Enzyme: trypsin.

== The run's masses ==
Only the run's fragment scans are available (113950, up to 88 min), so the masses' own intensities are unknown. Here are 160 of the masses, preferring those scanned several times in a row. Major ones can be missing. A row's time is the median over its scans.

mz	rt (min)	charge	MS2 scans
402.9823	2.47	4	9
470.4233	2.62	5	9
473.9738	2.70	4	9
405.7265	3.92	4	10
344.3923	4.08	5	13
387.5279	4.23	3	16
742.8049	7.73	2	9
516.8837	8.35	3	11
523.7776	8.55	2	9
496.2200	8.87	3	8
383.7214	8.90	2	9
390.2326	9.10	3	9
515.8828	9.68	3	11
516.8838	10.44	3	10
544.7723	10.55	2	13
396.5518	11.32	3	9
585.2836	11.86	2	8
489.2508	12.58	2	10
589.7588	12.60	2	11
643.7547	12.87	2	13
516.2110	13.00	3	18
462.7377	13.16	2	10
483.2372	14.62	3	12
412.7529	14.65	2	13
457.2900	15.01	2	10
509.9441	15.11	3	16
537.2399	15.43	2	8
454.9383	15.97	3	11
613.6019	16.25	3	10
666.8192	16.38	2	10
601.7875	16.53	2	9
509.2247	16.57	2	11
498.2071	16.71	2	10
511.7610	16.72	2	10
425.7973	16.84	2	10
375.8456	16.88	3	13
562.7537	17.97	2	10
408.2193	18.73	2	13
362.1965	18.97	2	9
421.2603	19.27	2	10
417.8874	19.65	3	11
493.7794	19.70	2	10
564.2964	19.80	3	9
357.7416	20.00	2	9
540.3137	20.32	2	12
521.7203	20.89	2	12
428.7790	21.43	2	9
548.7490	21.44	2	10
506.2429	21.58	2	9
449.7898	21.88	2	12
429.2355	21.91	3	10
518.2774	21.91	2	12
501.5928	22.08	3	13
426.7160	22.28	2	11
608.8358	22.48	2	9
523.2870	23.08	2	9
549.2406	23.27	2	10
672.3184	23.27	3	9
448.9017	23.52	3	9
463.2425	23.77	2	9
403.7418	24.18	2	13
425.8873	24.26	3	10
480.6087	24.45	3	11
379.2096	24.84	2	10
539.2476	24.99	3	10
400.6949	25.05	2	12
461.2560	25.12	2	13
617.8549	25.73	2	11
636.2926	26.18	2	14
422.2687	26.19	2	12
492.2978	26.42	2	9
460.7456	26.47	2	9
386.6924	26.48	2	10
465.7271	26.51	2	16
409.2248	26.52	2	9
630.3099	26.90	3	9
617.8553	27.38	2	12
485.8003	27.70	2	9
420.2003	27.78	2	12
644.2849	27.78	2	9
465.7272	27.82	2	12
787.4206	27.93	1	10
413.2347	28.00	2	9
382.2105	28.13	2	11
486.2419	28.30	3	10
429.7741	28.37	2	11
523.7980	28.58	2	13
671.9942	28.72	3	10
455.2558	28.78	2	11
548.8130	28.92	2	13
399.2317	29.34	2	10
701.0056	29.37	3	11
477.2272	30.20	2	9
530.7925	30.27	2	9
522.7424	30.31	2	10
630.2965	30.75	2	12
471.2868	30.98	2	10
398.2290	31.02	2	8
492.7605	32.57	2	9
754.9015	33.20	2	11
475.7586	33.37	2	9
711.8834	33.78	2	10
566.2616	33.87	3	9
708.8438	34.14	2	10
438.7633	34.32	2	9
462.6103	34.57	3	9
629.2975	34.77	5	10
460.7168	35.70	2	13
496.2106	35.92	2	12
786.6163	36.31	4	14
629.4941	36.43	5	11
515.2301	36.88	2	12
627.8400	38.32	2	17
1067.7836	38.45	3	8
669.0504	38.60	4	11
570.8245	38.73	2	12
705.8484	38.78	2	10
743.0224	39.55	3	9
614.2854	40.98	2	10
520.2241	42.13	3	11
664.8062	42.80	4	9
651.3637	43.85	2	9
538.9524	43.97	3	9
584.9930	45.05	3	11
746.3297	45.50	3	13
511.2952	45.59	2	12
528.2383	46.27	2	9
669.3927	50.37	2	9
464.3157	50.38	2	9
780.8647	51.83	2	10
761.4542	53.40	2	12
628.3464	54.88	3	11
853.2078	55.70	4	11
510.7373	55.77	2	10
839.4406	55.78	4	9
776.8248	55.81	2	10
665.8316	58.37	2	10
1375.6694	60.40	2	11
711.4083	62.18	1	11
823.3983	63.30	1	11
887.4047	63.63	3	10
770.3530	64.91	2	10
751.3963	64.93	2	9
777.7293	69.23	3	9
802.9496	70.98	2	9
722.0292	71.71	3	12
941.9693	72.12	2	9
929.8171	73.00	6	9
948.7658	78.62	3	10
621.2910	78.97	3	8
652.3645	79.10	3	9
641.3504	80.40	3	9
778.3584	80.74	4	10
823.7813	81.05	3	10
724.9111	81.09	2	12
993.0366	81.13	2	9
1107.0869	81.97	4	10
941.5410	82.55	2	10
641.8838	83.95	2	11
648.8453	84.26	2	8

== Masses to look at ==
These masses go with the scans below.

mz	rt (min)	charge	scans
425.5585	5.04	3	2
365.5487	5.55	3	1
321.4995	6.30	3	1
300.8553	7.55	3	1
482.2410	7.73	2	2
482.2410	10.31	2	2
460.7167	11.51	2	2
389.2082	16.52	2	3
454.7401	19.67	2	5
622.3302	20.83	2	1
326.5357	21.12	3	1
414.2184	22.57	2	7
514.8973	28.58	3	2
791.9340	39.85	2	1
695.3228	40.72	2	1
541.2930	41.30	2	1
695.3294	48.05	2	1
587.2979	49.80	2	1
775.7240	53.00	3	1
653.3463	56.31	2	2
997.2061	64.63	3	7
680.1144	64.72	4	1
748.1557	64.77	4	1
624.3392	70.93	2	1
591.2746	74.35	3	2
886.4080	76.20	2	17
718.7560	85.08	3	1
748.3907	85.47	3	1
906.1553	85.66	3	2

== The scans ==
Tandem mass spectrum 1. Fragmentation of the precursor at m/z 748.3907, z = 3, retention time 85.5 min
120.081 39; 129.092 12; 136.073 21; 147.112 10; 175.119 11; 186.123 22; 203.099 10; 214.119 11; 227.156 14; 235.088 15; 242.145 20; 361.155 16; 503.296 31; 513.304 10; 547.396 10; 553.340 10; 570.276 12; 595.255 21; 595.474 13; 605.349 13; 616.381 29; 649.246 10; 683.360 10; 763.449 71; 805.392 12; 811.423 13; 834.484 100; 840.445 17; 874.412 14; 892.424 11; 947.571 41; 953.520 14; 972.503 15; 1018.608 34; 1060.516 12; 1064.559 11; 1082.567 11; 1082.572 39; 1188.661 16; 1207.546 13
Ranked matches: {"NVM[+15.9949]FSPLSVSM[+15.9949]ALAFLSLGAR": "confident"}
Peak annotations: 120.081 = F immonium, 175.119 = y(1), 186.123 = a(2), 214.119 = b(2), 361.155 = b(3), 503.296 = y(5), 595.255 = b(5), 616.381 = y(6), 763.449 = y(7), 805.392 = b(7), 834.484 = y(8), 874.412 = b(8)-H2O, 892.424 = b(8), 947.571 = y(9), 1018.608 = y(10), 1060.516 = b(10)-H2O, 1207.546 = b(11)-H2O

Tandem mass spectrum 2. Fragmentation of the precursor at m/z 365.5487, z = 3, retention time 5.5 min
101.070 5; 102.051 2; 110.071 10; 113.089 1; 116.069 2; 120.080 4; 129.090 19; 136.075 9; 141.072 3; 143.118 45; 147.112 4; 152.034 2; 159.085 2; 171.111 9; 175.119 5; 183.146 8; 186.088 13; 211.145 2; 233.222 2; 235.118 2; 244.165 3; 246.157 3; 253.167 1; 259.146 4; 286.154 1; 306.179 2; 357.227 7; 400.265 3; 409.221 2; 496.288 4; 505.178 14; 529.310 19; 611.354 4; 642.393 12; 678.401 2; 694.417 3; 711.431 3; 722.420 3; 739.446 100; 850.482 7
Ranked matches: {"AVGQPIERPK": "confident"}
Peak annotations: 101.070 = Q immonium, 143.118 = a(2), 147.112 = y(1), 171.111 = b(2), 186.088 = GQ internal, 211.145 = PI internal, 244.165 = y(2), 400.265 = y(3), 496.288 = PIER internal, 529.310 = y(4), 642.393 = y(5), 722.420 = y(6)-NH3, 739.446 = y(6), 850.482 = y(7)-NH3

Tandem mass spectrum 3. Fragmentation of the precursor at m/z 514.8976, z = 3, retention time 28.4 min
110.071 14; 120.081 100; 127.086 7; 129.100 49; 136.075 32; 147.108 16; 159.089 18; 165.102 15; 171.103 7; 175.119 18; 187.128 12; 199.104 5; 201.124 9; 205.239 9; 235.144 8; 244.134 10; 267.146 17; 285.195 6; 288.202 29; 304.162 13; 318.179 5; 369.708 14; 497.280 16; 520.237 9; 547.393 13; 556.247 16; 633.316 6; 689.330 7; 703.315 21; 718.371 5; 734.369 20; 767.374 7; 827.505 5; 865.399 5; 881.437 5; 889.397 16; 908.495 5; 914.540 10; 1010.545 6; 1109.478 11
Ranked matches: {"FQSAGYWFHDER": "confident"}
Peak annotations: 110.071 = H immonium, 120.081 = F immonium, 136.075 = Y immonium, 175.119 = y(1), 304.162 = y(2), 556.247 = y(4), 703.315 = y(5), 889.397 = y(6), 1109.478 = y(8)

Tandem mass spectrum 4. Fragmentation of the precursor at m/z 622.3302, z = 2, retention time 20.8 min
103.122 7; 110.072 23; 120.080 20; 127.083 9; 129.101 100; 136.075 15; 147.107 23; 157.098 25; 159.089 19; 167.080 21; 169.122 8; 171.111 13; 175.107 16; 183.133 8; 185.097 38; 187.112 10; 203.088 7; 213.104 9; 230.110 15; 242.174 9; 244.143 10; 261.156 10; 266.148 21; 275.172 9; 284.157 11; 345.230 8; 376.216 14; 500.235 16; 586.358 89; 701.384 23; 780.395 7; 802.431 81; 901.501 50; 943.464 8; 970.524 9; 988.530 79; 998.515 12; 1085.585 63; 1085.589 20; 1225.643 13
Ranked matches: {"GTPSVTDPLTGAK": "confident"}
Peak annotations: 129.101 = y(1)-H2O, 275.172 = y(3), 376.216 = y(4), 500.235 = PSVTD internal, 586.358 = y(6), 701.384 = y(7), 802.431 = y(8), 901.501 = y(9), 970.524 = y(10)-H2O, 988.530 = y(10), 1085.585 = y(11)

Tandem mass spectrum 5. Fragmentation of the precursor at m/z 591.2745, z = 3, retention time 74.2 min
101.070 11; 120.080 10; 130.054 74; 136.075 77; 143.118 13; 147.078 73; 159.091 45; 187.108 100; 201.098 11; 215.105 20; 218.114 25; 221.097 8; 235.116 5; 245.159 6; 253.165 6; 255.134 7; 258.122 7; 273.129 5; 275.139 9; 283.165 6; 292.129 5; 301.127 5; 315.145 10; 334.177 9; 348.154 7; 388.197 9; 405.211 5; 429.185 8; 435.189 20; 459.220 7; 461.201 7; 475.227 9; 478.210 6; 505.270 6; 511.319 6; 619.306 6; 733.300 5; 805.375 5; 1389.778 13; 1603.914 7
Ranked matches: {"DVYGIAWASNWQYAQ": "fairly confident"}
Peak annotations: 101.070 = Q immonium, 136.075 = Y immonium, 147.078 = y(1), 159.091 = W immonium, 187.108 = a(2), 215.105 = b(2), 218.114 = y(2), 258.122 = AW internal, 292.129 = QY internal, 315.145 = WQ internal, 334.177 = YGI internal, 435.189 = b(4), 478.210 = WQY internal, 619.306 = b(6), 805.375 = b(7)

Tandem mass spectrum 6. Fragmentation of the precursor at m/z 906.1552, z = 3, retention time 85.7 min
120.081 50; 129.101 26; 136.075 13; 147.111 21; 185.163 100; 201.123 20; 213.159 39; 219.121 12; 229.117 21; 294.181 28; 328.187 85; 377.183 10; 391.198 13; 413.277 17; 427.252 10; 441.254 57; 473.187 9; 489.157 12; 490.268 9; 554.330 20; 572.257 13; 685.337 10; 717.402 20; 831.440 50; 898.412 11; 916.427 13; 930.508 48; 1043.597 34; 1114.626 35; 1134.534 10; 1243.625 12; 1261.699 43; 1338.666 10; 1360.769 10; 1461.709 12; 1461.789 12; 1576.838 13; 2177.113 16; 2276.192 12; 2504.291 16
Ranked matches: {"IVDLVDELDKDTVFALVNYIFFK": "confident"}
Peak annotations: 120.081 = F immonium, 129.101 = y(1)-H2O, 136.075 = Y immonium, 147.111 = y(1), 185.163 = a(2), 201.123 = TV internal, 213.159 = b(2), 229.117 = DL internal, 294.181 = y(2), 328.187 = b(3), 377.183 = VNY internal, 391.198 = NYI internal, 427.252 = VDLV internal, 441.254 = y(3), 473.187 = DELD internal, 490.268 = LVNY internal, 554.330 = y(4), 717.402 = y(5), 831.440 = y(6), 930.508 = y(7), 1043.597 = y(8), 1114.626 = y(9), 1243.625 = y(21)-H2O^2+, 1261.699 = y(10), 1338.666 = b(12)-H2O, 1360.769 = y(11), 1461.789 = y(12), 1576.838 = y(13), 2177.113 = y(18), 2276.192 = b(20), 2504.291 = y(21)

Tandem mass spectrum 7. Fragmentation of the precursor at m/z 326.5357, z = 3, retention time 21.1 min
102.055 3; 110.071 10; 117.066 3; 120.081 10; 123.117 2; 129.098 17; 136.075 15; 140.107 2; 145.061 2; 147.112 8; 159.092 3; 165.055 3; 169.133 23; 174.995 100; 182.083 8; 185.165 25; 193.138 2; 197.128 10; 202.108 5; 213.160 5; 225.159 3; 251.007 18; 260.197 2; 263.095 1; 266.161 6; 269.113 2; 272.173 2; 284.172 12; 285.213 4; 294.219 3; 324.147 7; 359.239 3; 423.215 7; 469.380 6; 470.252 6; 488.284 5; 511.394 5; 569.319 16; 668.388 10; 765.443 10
Ranked matches: {"VLPVVWHK": "confident"}
Peak annotations: 110.071 = H immonium, 147.112 = y(1), 159.092 = W immonium, 185.165 = a(2), 213.160 = b(2), 266.161 = y(2)-H2O, 284.172 = y(2), 423.215 = VWH internal, 470.252 = y(3), 569.319 = y(4), 668.388 = y(5), 765.443 = y(6)

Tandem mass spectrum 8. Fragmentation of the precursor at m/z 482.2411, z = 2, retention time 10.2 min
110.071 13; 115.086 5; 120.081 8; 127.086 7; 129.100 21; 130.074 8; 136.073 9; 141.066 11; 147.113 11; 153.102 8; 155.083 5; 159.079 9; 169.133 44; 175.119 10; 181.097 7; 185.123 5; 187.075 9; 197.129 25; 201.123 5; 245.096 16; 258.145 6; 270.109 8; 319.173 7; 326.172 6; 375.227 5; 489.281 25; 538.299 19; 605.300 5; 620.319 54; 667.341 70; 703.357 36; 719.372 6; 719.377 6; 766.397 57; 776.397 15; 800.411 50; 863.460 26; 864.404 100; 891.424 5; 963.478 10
Ranked matches: {"VPM[+15.9949]MGISGR": "confident"}
Peak annotations: 169.133 = a(2), 175.119 = y(1), 197.129 = b(2), 258.145 = GIS internal, 319.173 = y(3), 489.281 = y(5), 620.319 = y(6), 703.357 = y(7)-CH4SO, 800.411 = y(8)-CH4SO, 864.404 = y(8), 963.478 = parent

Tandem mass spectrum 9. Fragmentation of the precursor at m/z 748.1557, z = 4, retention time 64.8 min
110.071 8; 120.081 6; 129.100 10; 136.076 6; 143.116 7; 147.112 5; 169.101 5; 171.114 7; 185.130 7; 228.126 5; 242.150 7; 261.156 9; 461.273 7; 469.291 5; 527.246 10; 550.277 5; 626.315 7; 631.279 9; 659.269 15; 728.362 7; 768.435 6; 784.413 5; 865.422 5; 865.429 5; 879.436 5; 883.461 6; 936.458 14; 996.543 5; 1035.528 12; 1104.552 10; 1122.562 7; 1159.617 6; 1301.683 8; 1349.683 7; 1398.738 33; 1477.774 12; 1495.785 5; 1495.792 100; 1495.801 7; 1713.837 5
Ranked matches: {"LNSASIPSNVEVVIAPPAAYLDHAVSLNK": "fairly confident"}
Peak annotations: 110.071 = H immonium, 136.076 = Y immonium, 143.116 = AV-CO internal, 147.112 = y(1), 171.114 = AV internal, 185.130 = IA internal, 261.156 = y(2), 461.273 = y(4), 527.246 = PSNVE internal, 626.315 = PSNVEV internal, 768.435 = y(7), 883.461 = y(8), 996.543 = y(9), 1159.617 = y(10), 1301.683 = y(12), 1398.738 = y(13), 1477.774 = b(15)-NH3, 1495.792 = y(14)

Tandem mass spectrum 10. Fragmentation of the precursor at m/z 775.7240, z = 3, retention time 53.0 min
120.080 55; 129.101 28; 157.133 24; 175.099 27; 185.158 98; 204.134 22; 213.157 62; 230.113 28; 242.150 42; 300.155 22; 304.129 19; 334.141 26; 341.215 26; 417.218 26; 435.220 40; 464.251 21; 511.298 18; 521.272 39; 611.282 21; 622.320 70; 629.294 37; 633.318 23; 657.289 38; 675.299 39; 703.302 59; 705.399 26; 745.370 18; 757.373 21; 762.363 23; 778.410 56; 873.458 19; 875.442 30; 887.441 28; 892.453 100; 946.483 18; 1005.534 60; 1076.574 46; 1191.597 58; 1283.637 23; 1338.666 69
Ranked matches: {"LADLVDEHAETLAAIESLDNGK selected as M+1": "fairly confident"}
Peak annotations: 129.101 = y(1)-H2O, 157.133 = a(2), 204.134 = y(2), 300.155 = b(3), 633.318 = y(6), 762.363 = y(7), 875.442 = y(8), 946.483 = y(9)

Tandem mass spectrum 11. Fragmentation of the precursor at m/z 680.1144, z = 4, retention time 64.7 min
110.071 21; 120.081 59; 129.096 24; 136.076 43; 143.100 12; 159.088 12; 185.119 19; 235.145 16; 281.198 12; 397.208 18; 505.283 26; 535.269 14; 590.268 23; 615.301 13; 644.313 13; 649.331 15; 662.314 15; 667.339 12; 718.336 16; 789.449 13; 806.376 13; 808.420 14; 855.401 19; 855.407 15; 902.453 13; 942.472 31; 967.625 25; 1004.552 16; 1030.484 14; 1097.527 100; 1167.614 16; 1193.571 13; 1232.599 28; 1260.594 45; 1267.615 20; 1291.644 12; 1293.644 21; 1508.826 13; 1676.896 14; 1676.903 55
Ranked matches: {"LHLESSFQVPAVELYNTFIEKPR": "fairly confident"}
Peak annotations: 110.071 = H immonium, 120.081 = F immonium, 136.076 = Y immonium, 397.208 = PAVE internal, 649.331 = b(6)-H2O, 667.339 = b(6), 942.472 = b(8), 1004.552 = y(8), 1167.614 = y(9), 1508.826 = y(12), 1676.903 = y(14)

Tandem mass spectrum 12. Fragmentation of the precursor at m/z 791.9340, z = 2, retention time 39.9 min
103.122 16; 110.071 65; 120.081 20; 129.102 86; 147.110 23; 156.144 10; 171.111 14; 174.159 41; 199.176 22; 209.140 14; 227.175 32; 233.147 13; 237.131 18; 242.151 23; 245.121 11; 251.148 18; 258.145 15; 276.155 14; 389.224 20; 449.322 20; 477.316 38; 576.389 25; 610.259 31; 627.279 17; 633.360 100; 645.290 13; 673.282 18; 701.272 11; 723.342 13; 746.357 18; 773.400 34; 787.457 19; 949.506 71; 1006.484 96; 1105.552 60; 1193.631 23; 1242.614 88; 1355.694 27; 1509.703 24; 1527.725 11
Ranked matches: {"ILIHVGSNDPFLEK selected as M+1": "confident"}
Peak annotations: 110.071 = H immonium, 120.081 = F immonium, 129.102 = y(1)-H2O, 147.110 = y(1), 227.175 = b(2), 251.148 = IH internal, 258.145 = y(2)-H2O, 276.155 = y(2), 449.322 = a(4), 477.316 = b(4), 576.389 = b(5), 633.360 = y(5), 949.506 = b(9), 1006.484 = y(9), 1105.552 = y(10), 1193.631 = b(11), 1242.614 = y(11), 1355.694 = y(12)

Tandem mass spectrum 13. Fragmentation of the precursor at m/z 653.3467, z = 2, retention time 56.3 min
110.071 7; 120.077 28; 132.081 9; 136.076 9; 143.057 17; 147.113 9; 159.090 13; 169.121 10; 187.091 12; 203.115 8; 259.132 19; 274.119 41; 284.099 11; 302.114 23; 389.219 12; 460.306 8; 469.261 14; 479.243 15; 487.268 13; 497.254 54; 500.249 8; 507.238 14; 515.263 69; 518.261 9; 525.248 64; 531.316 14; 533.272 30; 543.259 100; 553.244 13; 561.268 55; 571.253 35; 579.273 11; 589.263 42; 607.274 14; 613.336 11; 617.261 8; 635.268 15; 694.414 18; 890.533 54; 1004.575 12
Ranked matches: {"DWNPVYASILK": "confident"}
Peak annotations: 136.076 = Y immonium, 147.113 = y(1), 159.090 = W immonium, 274.119 = a(2), 284.099 = b(2)-H2O, 302.114 = b(2), 497.254 = WNPV internal, 518.261 = PVYAS internal, 694.414 = y(6), 890.533 = y(8), 1004.575 = y(9)

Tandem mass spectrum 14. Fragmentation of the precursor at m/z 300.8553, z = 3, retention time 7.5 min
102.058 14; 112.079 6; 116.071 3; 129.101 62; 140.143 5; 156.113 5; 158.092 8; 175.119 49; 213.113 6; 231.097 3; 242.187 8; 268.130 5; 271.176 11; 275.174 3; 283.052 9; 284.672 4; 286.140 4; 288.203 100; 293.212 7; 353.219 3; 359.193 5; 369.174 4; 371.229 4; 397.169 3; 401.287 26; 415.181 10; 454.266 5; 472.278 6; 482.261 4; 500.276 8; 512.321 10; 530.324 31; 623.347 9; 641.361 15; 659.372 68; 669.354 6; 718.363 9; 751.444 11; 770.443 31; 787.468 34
Ranked matches: {"LKEELLR": "fairly confident"}
Peak annotations: 158.092 = y(1)-NH3, 175.119 = y(1), 242.187 = b(2), 271.176 = y(2)-NH3, 288.203 = y(2), 353.219 = b(3)-H2O, 371.229 = b(3), 401.287 = y(3), 472.278 = a(4), 482.261 = b(4)-H2O, 500.276 = b(4), 512.321 = y(4)-H2O, 641.361 = y(5)-H2O, 659.372 = y(5), 770.443 = y(6)-NH3, 787.468 = y(6)

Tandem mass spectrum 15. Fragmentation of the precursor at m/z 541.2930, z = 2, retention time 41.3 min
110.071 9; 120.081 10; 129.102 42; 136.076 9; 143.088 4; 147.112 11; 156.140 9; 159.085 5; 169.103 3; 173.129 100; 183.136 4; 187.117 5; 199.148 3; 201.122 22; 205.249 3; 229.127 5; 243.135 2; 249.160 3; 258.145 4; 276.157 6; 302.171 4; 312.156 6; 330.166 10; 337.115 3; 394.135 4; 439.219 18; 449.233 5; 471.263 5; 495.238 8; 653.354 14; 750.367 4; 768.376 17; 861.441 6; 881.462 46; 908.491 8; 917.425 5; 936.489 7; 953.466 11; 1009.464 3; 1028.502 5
Ranked matches: {"SILDTIYEK": "confident"}
Peak annotations: 129.102 = y(1)-H2O, 136.076 = Y immonium, 147.112 = y(1), 173.129 = a(2), 201.122 = b(2), 258.145 = y(2)-H2O, 276.157 = y(2), 312.156 = LDT-H2O internal, 330.166 = LDT internal, 439.219 = y(3), 653.354 = y(5), 750.367 = y(6)-H2O, 768.376 = y(6), 881.462 = y(7)

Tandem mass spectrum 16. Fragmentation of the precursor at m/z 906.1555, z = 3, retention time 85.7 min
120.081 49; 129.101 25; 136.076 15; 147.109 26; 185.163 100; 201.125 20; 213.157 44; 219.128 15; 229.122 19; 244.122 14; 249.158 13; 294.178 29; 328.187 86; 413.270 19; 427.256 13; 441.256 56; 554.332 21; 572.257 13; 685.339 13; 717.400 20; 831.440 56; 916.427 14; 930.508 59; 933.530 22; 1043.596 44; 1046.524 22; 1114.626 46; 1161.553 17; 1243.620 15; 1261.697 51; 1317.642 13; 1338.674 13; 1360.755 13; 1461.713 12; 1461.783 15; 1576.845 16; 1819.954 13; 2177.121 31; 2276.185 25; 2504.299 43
The same precursor as scan 6 and at about the same time. Shared peaks include scan 6's y(7), y(8), y(9), y(10), y(11), y(13), y(18) and y(21).
Ranked matches: {"IVDLVDELDKDTVFALVNYIFFK": "confident"}
Peak annotations: 120.081 = F immonium, 129.101 = y(1)-H2O, 136.076 = Y immonium, 185.163 = a(2), 201.125 = TV internal, 213.157 = b(2), 294.178 = y(2), 328.187 = b(3), 427.256 = VDLV internal, 441.256 = y(3), 554.332 = y(4), 717.400 = y(5), 831.440 = y(6), 930.508 = y(7), 1043.596 = y(8), 1114.626 = y(9), 1261.697 = y(10), 1338.674 = b(12)-H2O, 1360.755 = y(11), 1576.845 = y(13), 1819.954 = y(15), 2177.121 = y(18), 2276.185 = b(20), 2504.299 = y(21)

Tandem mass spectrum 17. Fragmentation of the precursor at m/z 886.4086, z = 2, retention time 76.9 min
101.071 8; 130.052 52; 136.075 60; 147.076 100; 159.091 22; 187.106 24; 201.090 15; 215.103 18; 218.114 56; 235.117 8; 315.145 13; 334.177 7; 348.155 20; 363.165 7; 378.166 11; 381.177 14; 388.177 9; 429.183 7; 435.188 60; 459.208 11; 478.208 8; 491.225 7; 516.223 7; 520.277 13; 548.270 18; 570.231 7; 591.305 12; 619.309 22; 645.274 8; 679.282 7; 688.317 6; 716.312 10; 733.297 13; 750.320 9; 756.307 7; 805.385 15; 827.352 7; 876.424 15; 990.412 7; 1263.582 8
The same neutral mass as scan 5, in a different charge state, but 3 min later. Recurring here: that scan's b(2), b(4), b(6), b(7), y(1) and y(2).
Ranked matches: {"DVYGIAWASNWQYAQ": "confident"}
Peak annotations: 101.071 = Q immonium, 130.052 = y(1)-NH3, 136.075 = Y immonium, 147.076 = y(1), 159.091 = W immonium, 187.106 = a(2), 201.090 = y(2)-NH3, 215.103 = b(2), 218.114 = y(2), 315.145 = WQ internal, 334.177 = YGI internal, 363.165 = y(3)-H2O, 378.166 = b(3), 381.177 = y(3), 435.188 = b(4), 478.208 = WQY internal, 491.225 = y(4)-H2O, 516.223 = SNWQ internal, 520.277 = a(5), 548.270 = b(5), 619.309 = b(6), 805.385 = b(7), 876.424 = b(8), 1263.582 = b(11)

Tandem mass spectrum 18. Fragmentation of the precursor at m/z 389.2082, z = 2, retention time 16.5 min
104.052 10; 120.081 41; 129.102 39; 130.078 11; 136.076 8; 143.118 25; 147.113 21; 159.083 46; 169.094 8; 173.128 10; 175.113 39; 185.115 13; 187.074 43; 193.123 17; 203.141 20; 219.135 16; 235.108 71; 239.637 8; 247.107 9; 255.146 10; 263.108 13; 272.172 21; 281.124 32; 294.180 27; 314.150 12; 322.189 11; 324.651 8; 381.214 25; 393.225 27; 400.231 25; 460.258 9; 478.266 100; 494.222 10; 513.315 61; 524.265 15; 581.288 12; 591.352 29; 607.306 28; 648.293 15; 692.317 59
Ranked matches: {"GEIPSFK": "fairly confident"}
Peak annotations: 120.081 = F immonium, 129.102 = y(1)-H2O, 147.113 = y(1), 187.074 = b(2), 239.637 = y(4)^2+, 294.180 = y(2), 381.214 = y(3), 460.258 = y(4)-H2O, 478.266 = y(4), 591.352 = y(5)

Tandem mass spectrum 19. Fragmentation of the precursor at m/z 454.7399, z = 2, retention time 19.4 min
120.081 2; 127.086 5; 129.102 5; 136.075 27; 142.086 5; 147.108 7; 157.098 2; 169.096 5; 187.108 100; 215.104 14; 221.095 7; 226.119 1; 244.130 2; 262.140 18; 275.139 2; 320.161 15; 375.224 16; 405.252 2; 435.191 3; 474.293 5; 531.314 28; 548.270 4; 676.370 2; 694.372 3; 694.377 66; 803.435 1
Ranked matches: {"DVYGVIDK": "confident"}
Peak annotations: 129.102 = y(1)-H2O, 136.075 = Y immonium, 157.098 = GV internal, 187.108 = a(2), 215.104 = b(2), 221.095 = YG internal, 244.130 = y(2)-H2O, 262.140 = y(2), 320.161 = VYG internal, 375.224 = y(3), 435.191 = b(4), 474.293 = y(4), 531.314 = y(5), 676.370 = y(6)-H2O, 694.377 = y(6)

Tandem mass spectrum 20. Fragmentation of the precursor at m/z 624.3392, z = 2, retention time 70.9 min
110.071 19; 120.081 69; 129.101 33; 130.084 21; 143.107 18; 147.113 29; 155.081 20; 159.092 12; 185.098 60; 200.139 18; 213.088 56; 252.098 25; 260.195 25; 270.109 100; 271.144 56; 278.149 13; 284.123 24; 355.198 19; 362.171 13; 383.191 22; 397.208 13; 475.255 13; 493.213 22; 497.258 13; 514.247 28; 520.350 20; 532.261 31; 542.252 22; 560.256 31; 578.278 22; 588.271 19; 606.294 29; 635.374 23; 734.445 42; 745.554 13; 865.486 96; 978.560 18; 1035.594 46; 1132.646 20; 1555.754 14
Ranked matches: {"DPGLMVDFIIK": "confident"}
Peak annotations: 120.081 = F immonium, 129.101 = y(1)-H2O, 130.084 = y(1)-NH3, 147.113 = y(1), 155.081 = PG internal, 213.088 = b(2), 252.098 = b(3)-H2O, 260.195 = y(2), 270.109 = b(3), 355.198 = a(4), 362.171 = VDF internal, 383.191 = b(4), 475.255 = VDFI internal, 493.213 = MVDF internal, 520.350 = y(4), 635.374 = y(5), 734.445 = y(6), 865.486 = y(7), 978.560 = y(8), 1035.594 = y(9), 1132.646 = y(10)

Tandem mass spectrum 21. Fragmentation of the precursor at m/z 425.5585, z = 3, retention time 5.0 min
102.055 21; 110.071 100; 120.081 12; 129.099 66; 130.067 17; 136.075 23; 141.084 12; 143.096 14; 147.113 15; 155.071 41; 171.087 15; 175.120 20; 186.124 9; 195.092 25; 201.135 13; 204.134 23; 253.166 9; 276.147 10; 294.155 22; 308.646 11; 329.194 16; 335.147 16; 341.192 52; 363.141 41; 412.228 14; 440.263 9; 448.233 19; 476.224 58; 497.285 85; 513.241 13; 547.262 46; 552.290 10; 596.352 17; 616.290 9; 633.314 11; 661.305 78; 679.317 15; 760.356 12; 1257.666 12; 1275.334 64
Ranked matches: {"EGGHLANVGVHGK": "confident"}
Peak annotations: 102.055 = a(1), 110.071 = H immonium, 147.113 = y(1), 186.124 = y(2)-H2O, 204.134 = y(2), 294.155 = GVH internal, 341.192 = y(3), 363.141 = b(4)-H2O, 440.263 = y(4), 476.224 = b(5)-H2O, 497.285 = y(5), 547.262 = b(6)-H2O, 596.352 = y(6), 661.305 = b(7)-H2O, 679.317 = b(7)

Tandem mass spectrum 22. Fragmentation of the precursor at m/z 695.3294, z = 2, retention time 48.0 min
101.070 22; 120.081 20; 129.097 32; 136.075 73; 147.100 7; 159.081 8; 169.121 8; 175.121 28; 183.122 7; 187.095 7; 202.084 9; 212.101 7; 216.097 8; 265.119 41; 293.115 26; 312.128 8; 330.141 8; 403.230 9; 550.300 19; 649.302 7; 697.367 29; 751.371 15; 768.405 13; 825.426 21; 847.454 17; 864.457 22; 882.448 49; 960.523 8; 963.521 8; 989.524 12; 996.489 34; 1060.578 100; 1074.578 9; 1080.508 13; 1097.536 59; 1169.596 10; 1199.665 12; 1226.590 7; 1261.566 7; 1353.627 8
Ranked matches: {"YETNGGAFFLDR": "confident"}
Peak annotations: 120.081 = F immonium, 136.075 = Y immonium, 175.121 = y(1), 216.097 = TN internal, 265.119 = a(2), 293.115 = b(2), 330.141 = TNGG internal, 403.230 = y(3), 550.300 = y(4), 697.367 = y(5), 751.371 = y(6)-NH3, 768.405 = y(6), 825.426 = y(7), 882.448 = y(8), 996.489 = y(9), 1080.508 = y(10)-NH3, 1097.536 = y(10), 1226.590 = y(11)

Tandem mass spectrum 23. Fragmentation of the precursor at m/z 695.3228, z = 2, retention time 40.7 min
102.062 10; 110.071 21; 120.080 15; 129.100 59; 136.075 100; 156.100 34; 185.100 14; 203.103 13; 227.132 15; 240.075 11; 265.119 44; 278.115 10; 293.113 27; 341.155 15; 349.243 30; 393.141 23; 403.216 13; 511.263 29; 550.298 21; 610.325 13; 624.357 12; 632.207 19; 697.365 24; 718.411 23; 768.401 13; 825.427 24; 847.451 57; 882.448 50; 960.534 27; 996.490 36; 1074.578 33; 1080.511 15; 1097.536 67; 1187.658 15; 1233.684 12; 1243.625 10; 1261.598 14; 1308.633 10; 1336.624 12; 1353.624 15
The same precursor as scan 22, but 7 min earlier. Shared peaks include scan 22's b(2), y(4), y(5), y(6), y(7), y(8), y(9) and y(10).
Ranked matches: {"YETNGGAFFLDR": "confident"}
Peak annotations: 120.080 = F immonium, 136.075 = Y immonium, 265.119 = a(2), 293.113 = b(2), 550.298 = y(4), 697.365 = y(5), 768.401 = y(6), 825.427 = y(7), 882.448 = y(8), 996.490 = y(9), 1080.511 = y(10)-NH3, 1097.536 = y(10)

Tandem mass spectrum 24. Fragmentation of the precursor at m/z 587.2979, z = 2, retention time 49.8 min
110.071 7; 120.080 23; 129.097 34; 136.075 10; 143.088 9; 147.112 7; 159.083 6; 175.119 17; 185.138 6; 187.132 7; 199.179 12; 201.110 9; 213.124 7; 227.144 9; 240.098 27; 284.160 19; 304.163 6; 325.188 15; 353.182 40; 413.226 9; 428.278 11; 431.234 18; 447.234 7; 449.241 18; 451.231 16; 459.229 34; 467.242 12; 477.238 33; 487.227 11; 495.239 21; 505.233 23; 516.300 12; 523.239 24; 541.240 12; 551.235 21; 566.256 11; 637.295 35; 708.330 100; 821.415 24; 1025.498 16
Ranked matches: {"[-17.0265]-QQLIAADFER": "confident"}
Peak annotations: 120.080 = F immonium, 175.119 = y(1), 240.098 = b(2), 304.163 = y(2), 325.188 = a(3), 353.182 = b(3), 449.241 = b(4)-NH3, 451.231 = y(3), 566.256 = y(4), 637.295 = y(5), 708.330 = y(6), 821.415 = y(7)

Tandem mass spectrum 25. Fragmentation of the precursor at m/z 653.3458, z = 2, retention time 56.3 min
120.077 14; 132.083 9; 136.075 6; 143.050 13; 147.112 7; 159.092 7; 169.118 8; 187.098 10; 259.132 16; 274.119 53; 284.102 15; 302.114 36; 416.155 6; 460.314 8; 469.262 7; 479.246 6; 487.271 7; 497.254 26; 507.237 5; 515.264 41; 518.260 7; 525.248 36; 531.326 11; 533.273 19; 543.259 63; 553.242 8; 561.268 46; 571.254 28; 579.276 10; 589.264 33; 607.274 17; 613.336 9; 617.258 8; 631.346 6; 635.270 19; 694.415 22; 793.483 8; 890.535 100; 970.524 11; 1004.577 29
Same precursor as scan 13 and at about the same time. Recurring here: that scan's b(2), y(1), y(6), y(8) and y(9).
Ranked matches: {"DWNPVYASILK": "confident"}
Peak annotations: 136.075 = Y immonium, 147.112 = y(1), 159.092 = W immonium, 274.119 = a(2), 284.102 = b(2)-H2O, 302.114 = b(2), 416.155 = b(3), 460.314 = y(4), 497.254 = WNPV internal, 518.260 = PVYAS internal, 631.346 = PVYASI internal, 694.415 = y(6), 793.483 = y(7), 890.535 = y(8), 1004.577 = y(9)

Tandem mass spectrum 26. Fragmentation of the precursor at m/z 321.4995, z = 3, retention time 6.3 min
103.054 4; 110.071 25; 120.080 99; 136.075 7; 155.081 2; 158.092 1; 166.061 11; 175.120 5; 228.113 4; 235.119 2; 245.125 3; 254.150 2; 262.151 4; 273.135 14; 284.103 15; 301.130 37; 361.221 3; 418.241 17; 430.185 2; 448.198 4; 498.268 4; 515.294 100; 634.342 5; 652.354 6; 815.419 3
Ranked matches: {"FYHPGVSR": "confident"}
Peak annotations: 110.071 = H immonium, 120.080 = F immonium, 136.075 = Y immonium, 155.081 = PG internal, 158.092 = y(1)-NH3, 175.120 = y(1), 235.119 = HP internal, 245.125 = y(2)-NH3, 254.150 = PGV internal, 262.151 = y(2), 273.135 = YH-CO internal, 301.130 = YH internal, 361.221 = y(3), 418.241 = y(4), 430.185 = b(3)-H2O, 448.198 = b(3), 498.268 = y(5)-NH3, 515.294 = y(5), 634.342 = y(6)-H2O, 652.354 = y(6), 815.419 = y(7)

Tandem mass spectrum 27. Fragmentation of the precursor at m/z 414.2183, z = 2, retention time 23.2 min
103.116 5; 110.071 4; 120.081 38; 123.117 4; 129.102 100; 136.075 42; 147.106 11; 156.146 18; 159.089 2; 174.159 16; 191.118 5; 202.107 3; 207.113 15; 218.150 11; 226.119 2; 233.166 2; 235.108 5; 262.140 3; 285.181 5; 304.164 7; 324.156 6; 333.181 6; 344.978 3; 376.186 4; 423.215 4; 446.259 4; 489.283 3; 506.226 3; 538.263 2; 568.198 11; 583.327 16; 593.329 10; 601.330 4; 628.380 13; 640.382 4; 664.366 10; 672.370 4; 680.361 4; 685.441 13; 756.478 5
Ranked matches: {"YAFLDAK": "confident"}
Peak annotations: 120.081 = F immonium, 129.102 = y(1)-H2O, 136.075 = Y immonium, 207.113 = a(2), 218.150 = y(2), 235.108 = b(2), 333.181 = y(3), 376.186 = FLD internal, 446.259 = y(4), 593.329 = y(5), 664.366 = y(6)

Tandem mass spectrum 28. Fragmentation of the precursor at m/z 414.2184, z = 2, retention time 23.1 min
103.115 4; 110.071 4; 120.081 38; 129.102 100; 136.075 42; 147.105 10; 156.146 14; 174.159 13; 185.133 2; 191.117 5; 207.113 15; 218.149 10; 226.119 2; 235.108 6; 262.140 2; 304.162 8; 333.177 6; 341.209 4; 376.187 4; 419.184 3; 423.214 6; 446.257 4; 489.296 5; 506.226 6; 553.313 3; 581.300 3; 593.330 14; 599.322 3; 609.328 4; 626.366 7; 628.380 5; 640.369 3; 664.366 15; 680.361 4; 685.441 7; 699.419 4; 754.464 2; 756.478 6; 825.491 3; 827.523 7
The same precursor as scan 27 and at about the same time. Shared peaks include scan 27's b(2), y(2), y(3), y(4), y(5) and y(6).
Ranked matches: {"YAFLDAK": "confident"}
Peak annotations: 120.081 = F immonium, 129.102 = y(1)-H2O, 136.075 = Y immonium, 207.113 = a(2), 218.149 = y(2), 235.108 = b(2), 333.177 = y(3), 376.187 = FLD internal, 446.257 = y(4), 593.330 = y(5), 664.366 = y(6)

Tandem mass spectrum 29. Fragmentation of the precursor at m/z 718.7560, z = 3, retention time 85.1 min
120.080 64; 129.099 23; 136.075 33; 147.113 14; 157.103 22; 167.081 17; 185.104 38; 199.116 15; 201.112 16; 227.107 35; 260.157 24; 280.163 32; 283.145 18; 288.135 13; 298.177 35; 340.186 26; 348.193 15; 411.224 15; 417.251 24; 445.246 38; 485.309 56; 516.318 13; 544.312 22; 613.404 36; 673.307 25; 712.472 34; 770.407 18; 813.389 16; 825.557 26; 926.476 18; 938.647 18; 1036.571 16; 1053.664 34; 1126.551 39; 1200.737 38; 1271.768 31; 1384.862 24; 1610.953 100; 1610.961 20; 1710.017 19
Ranked matches: {"PSLFVPELAFDLLVKPQIK": "leaning", "PSLFVPELAFDILVKPQIK": "doubtful"}
Peak annotations (best match): 120.080 = F immonium, 147.113 = y(1), 167.081 = b(2)-H2O, 280.163 = b(3)-H2O, 298.177 = b(3), 340.186 = PEL internal, 348.193 = SLF internal, 411.224 = PELA internal, 417.251 = a(4), 445.246 = b(4), 485.309 = y(4), 516.318 = a(5), 544.312 = b(5), 613.404 = y(5), 712.472 = y(6), 770.407 = b(7), 825.557 = y(7), 938.647 = y(8), 1053.664 = y(9), 1200.737 = y(10), 1271.768 = y(11), 1384.862 = y(12), 1610.953 = y(14), 1710.017 = y(15)

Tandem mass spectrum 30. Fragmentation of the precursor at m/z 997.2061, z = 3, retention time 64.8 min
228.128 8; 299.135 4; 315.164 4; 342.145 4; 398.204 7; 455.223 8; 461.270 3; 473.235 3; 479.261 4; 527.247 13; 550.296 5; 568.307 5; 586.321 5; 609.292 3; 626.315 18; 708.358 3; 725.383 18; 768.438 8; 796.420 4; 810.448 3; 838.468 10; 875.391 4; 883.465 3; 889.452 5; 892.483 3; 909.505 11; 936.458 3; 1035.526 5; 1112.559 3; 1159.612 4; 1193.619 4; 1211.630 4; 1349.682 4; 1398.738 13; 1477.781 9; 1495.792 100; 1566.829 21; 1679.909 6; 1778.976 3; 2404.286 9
The same neutral mass as scan 9, at another charge and at about the same time. Shared peaks include that scan's y(4), y(7), y(8), y(10), y(13) and y(14).
Ranked matches: {"LNSASIPSNVEVVIAPPAAYLDHAVSLNK": "fairly confident"}
Peak annotations: 299.135 = PSN internal, 315.164 = b(3), 398.204 = PSNV internal, 455.223 = b(5)-H2O, 461.270 = y(4), 473.235 = b(5), 527.247 = PSNVE internal, 568.307 = b(6)-H2O, 586.321 = b(6), 626.315 = PSNVEV internal, 768.438 = y(7), 883.465 = y(8), 892.483 = y(26)^3+, 1112.559 = b(11), 1159.612 = y(10), 1193.619 = b(12)-H2O, 1211.630 = b(12), 1398.738 = y(13), 1477.781 = b(15)-NH3, 1495.792 = y(14), 1566.829 = y(15), 1679.909 = y(16), 1778.976 = y(17), 2404.286 = y(23)

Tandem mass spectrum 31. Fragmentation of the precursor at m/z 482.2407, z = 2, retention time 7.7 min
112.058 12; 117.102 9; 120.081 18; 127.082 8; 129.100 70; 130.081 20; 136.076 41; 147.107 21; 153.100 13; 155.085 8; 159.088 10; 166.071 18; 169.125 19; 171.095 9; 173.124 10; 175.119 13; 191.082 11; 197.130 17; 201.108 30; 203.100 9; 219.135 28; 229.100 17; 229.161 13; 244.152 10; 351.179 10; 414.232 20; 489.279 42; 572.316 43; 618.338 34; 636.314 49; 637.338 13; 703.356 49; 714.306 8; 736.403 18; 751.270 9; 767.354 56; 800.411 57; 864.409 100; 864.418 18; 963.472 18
The same precursor as scan 8, but 3 min earlier. A modification may sit on another residue here, which would move the fragments between the two sites. Recurring here: scan 8's b(2), y(1), y(5) and y(8).
Ranked matches: {"VPMM[+15.9949]GISGR": "confident"}
Peak annotations: 175.119 = y(1), 197.130 = b(2), 489.279 = y(5), 572.316 = y(6)-CH4SO, 636.314 = y(6), 703.356 = y(7)-CH4SO, 767.354 = y(7), 800.411 = y(8)-CH4SO, 864.409 = y(8), 963.472 = parent

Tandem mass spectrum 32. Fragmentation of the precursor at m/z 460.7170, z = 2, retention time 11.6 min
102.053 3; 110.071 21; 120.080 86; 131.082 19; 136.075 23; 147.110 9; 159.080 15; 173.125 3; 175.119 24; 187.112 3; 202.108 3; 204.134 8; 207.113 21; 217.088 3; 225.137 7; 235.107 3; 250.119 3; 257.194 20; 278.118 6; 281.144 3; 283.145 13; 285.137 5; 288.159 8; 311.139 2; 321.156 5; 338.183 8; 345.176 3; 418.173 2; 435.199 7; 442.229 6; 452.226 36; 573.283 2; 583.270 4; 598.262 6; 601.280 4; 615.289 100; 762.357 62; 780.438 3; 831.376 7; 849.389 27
Ranked matches: {"ASFYNYR": "confident"}
Peak annotations: 120.080 = F immonium, 131.082 = a(2), 136.075 = Y immonium, 175.119 = y(1), 207.113 = SF-CO internal, 235.107 = SF internal, 283.145 = FY-CO internal, 311.139 = FY internal, 321.156 = y(2)-NH3, 338.183 = y(2), 435.199 = y(3)-NH3, 452.226 = y(3), 598.262 = y(4)-NH3, 615.289 = y(4), 762.357 = y(5), 831.376 = y(6)-H2O, 849.389 = y(6)

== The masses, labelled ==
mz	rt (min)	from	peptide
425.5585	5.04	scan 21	EGGHLANVGVHGK
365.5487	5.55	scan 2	AVGQPIERPK
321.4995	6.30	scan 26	FYHPGVSR
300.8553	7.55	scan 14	LKEELLR
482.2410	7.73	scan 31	VPMM[+15.9949]GISGR
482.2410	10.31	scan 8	VPM[+15.9949]MGISGR
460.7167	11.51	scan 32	ASFYNYR
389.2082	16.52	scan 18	GEIPSFK
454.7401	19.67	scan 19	DVYGVIDK
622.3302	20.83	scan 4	GTPSVTDPLTGAK
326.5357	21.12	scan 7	VLPVVWHK
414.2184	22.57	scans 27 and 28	YAFLDAK
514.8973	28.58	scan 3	FQSAGYWFHDER
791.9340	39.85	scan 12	ILIHVGSNDPFLEK selected as M+1
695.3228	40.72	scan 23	YETNGGAFFLDR
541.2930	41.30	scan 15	SILDTIYEK
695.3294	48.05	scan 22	YETNGGAFFLDR
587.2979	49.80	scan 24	[-17.0265]-QQLIAADFER
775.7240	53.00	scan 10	LADLVDEHAETLAAIESLDNGK selected as M+1
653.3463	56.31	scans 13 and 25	DWNPVYASILK
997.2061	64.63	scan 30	LNSASIPSNVEVVIAPPAAYLDHAVSLNK
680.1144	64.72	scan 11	LHLESSFQVPAVELYNTFIEKPR
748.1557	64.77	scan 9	LNSASIPSNVEVVIAPPAAYLDHAVSLNK
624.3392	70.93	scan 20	DPGLMVDFIIK
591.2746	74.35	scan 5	DVYGIAWASNWQYAQ
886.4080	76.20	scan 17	DVYGIAWASNWQYAQ
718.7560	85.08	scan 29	PSLFVPELAFDLLVKPQIK (I or L uncertain)
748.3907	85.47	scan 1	NVM[+15.9949]FSPLSVSM[+15.9949]ALAFLSLGAR
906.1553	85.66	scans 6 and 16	IVDLVDELDKDTVFALVNYIFFK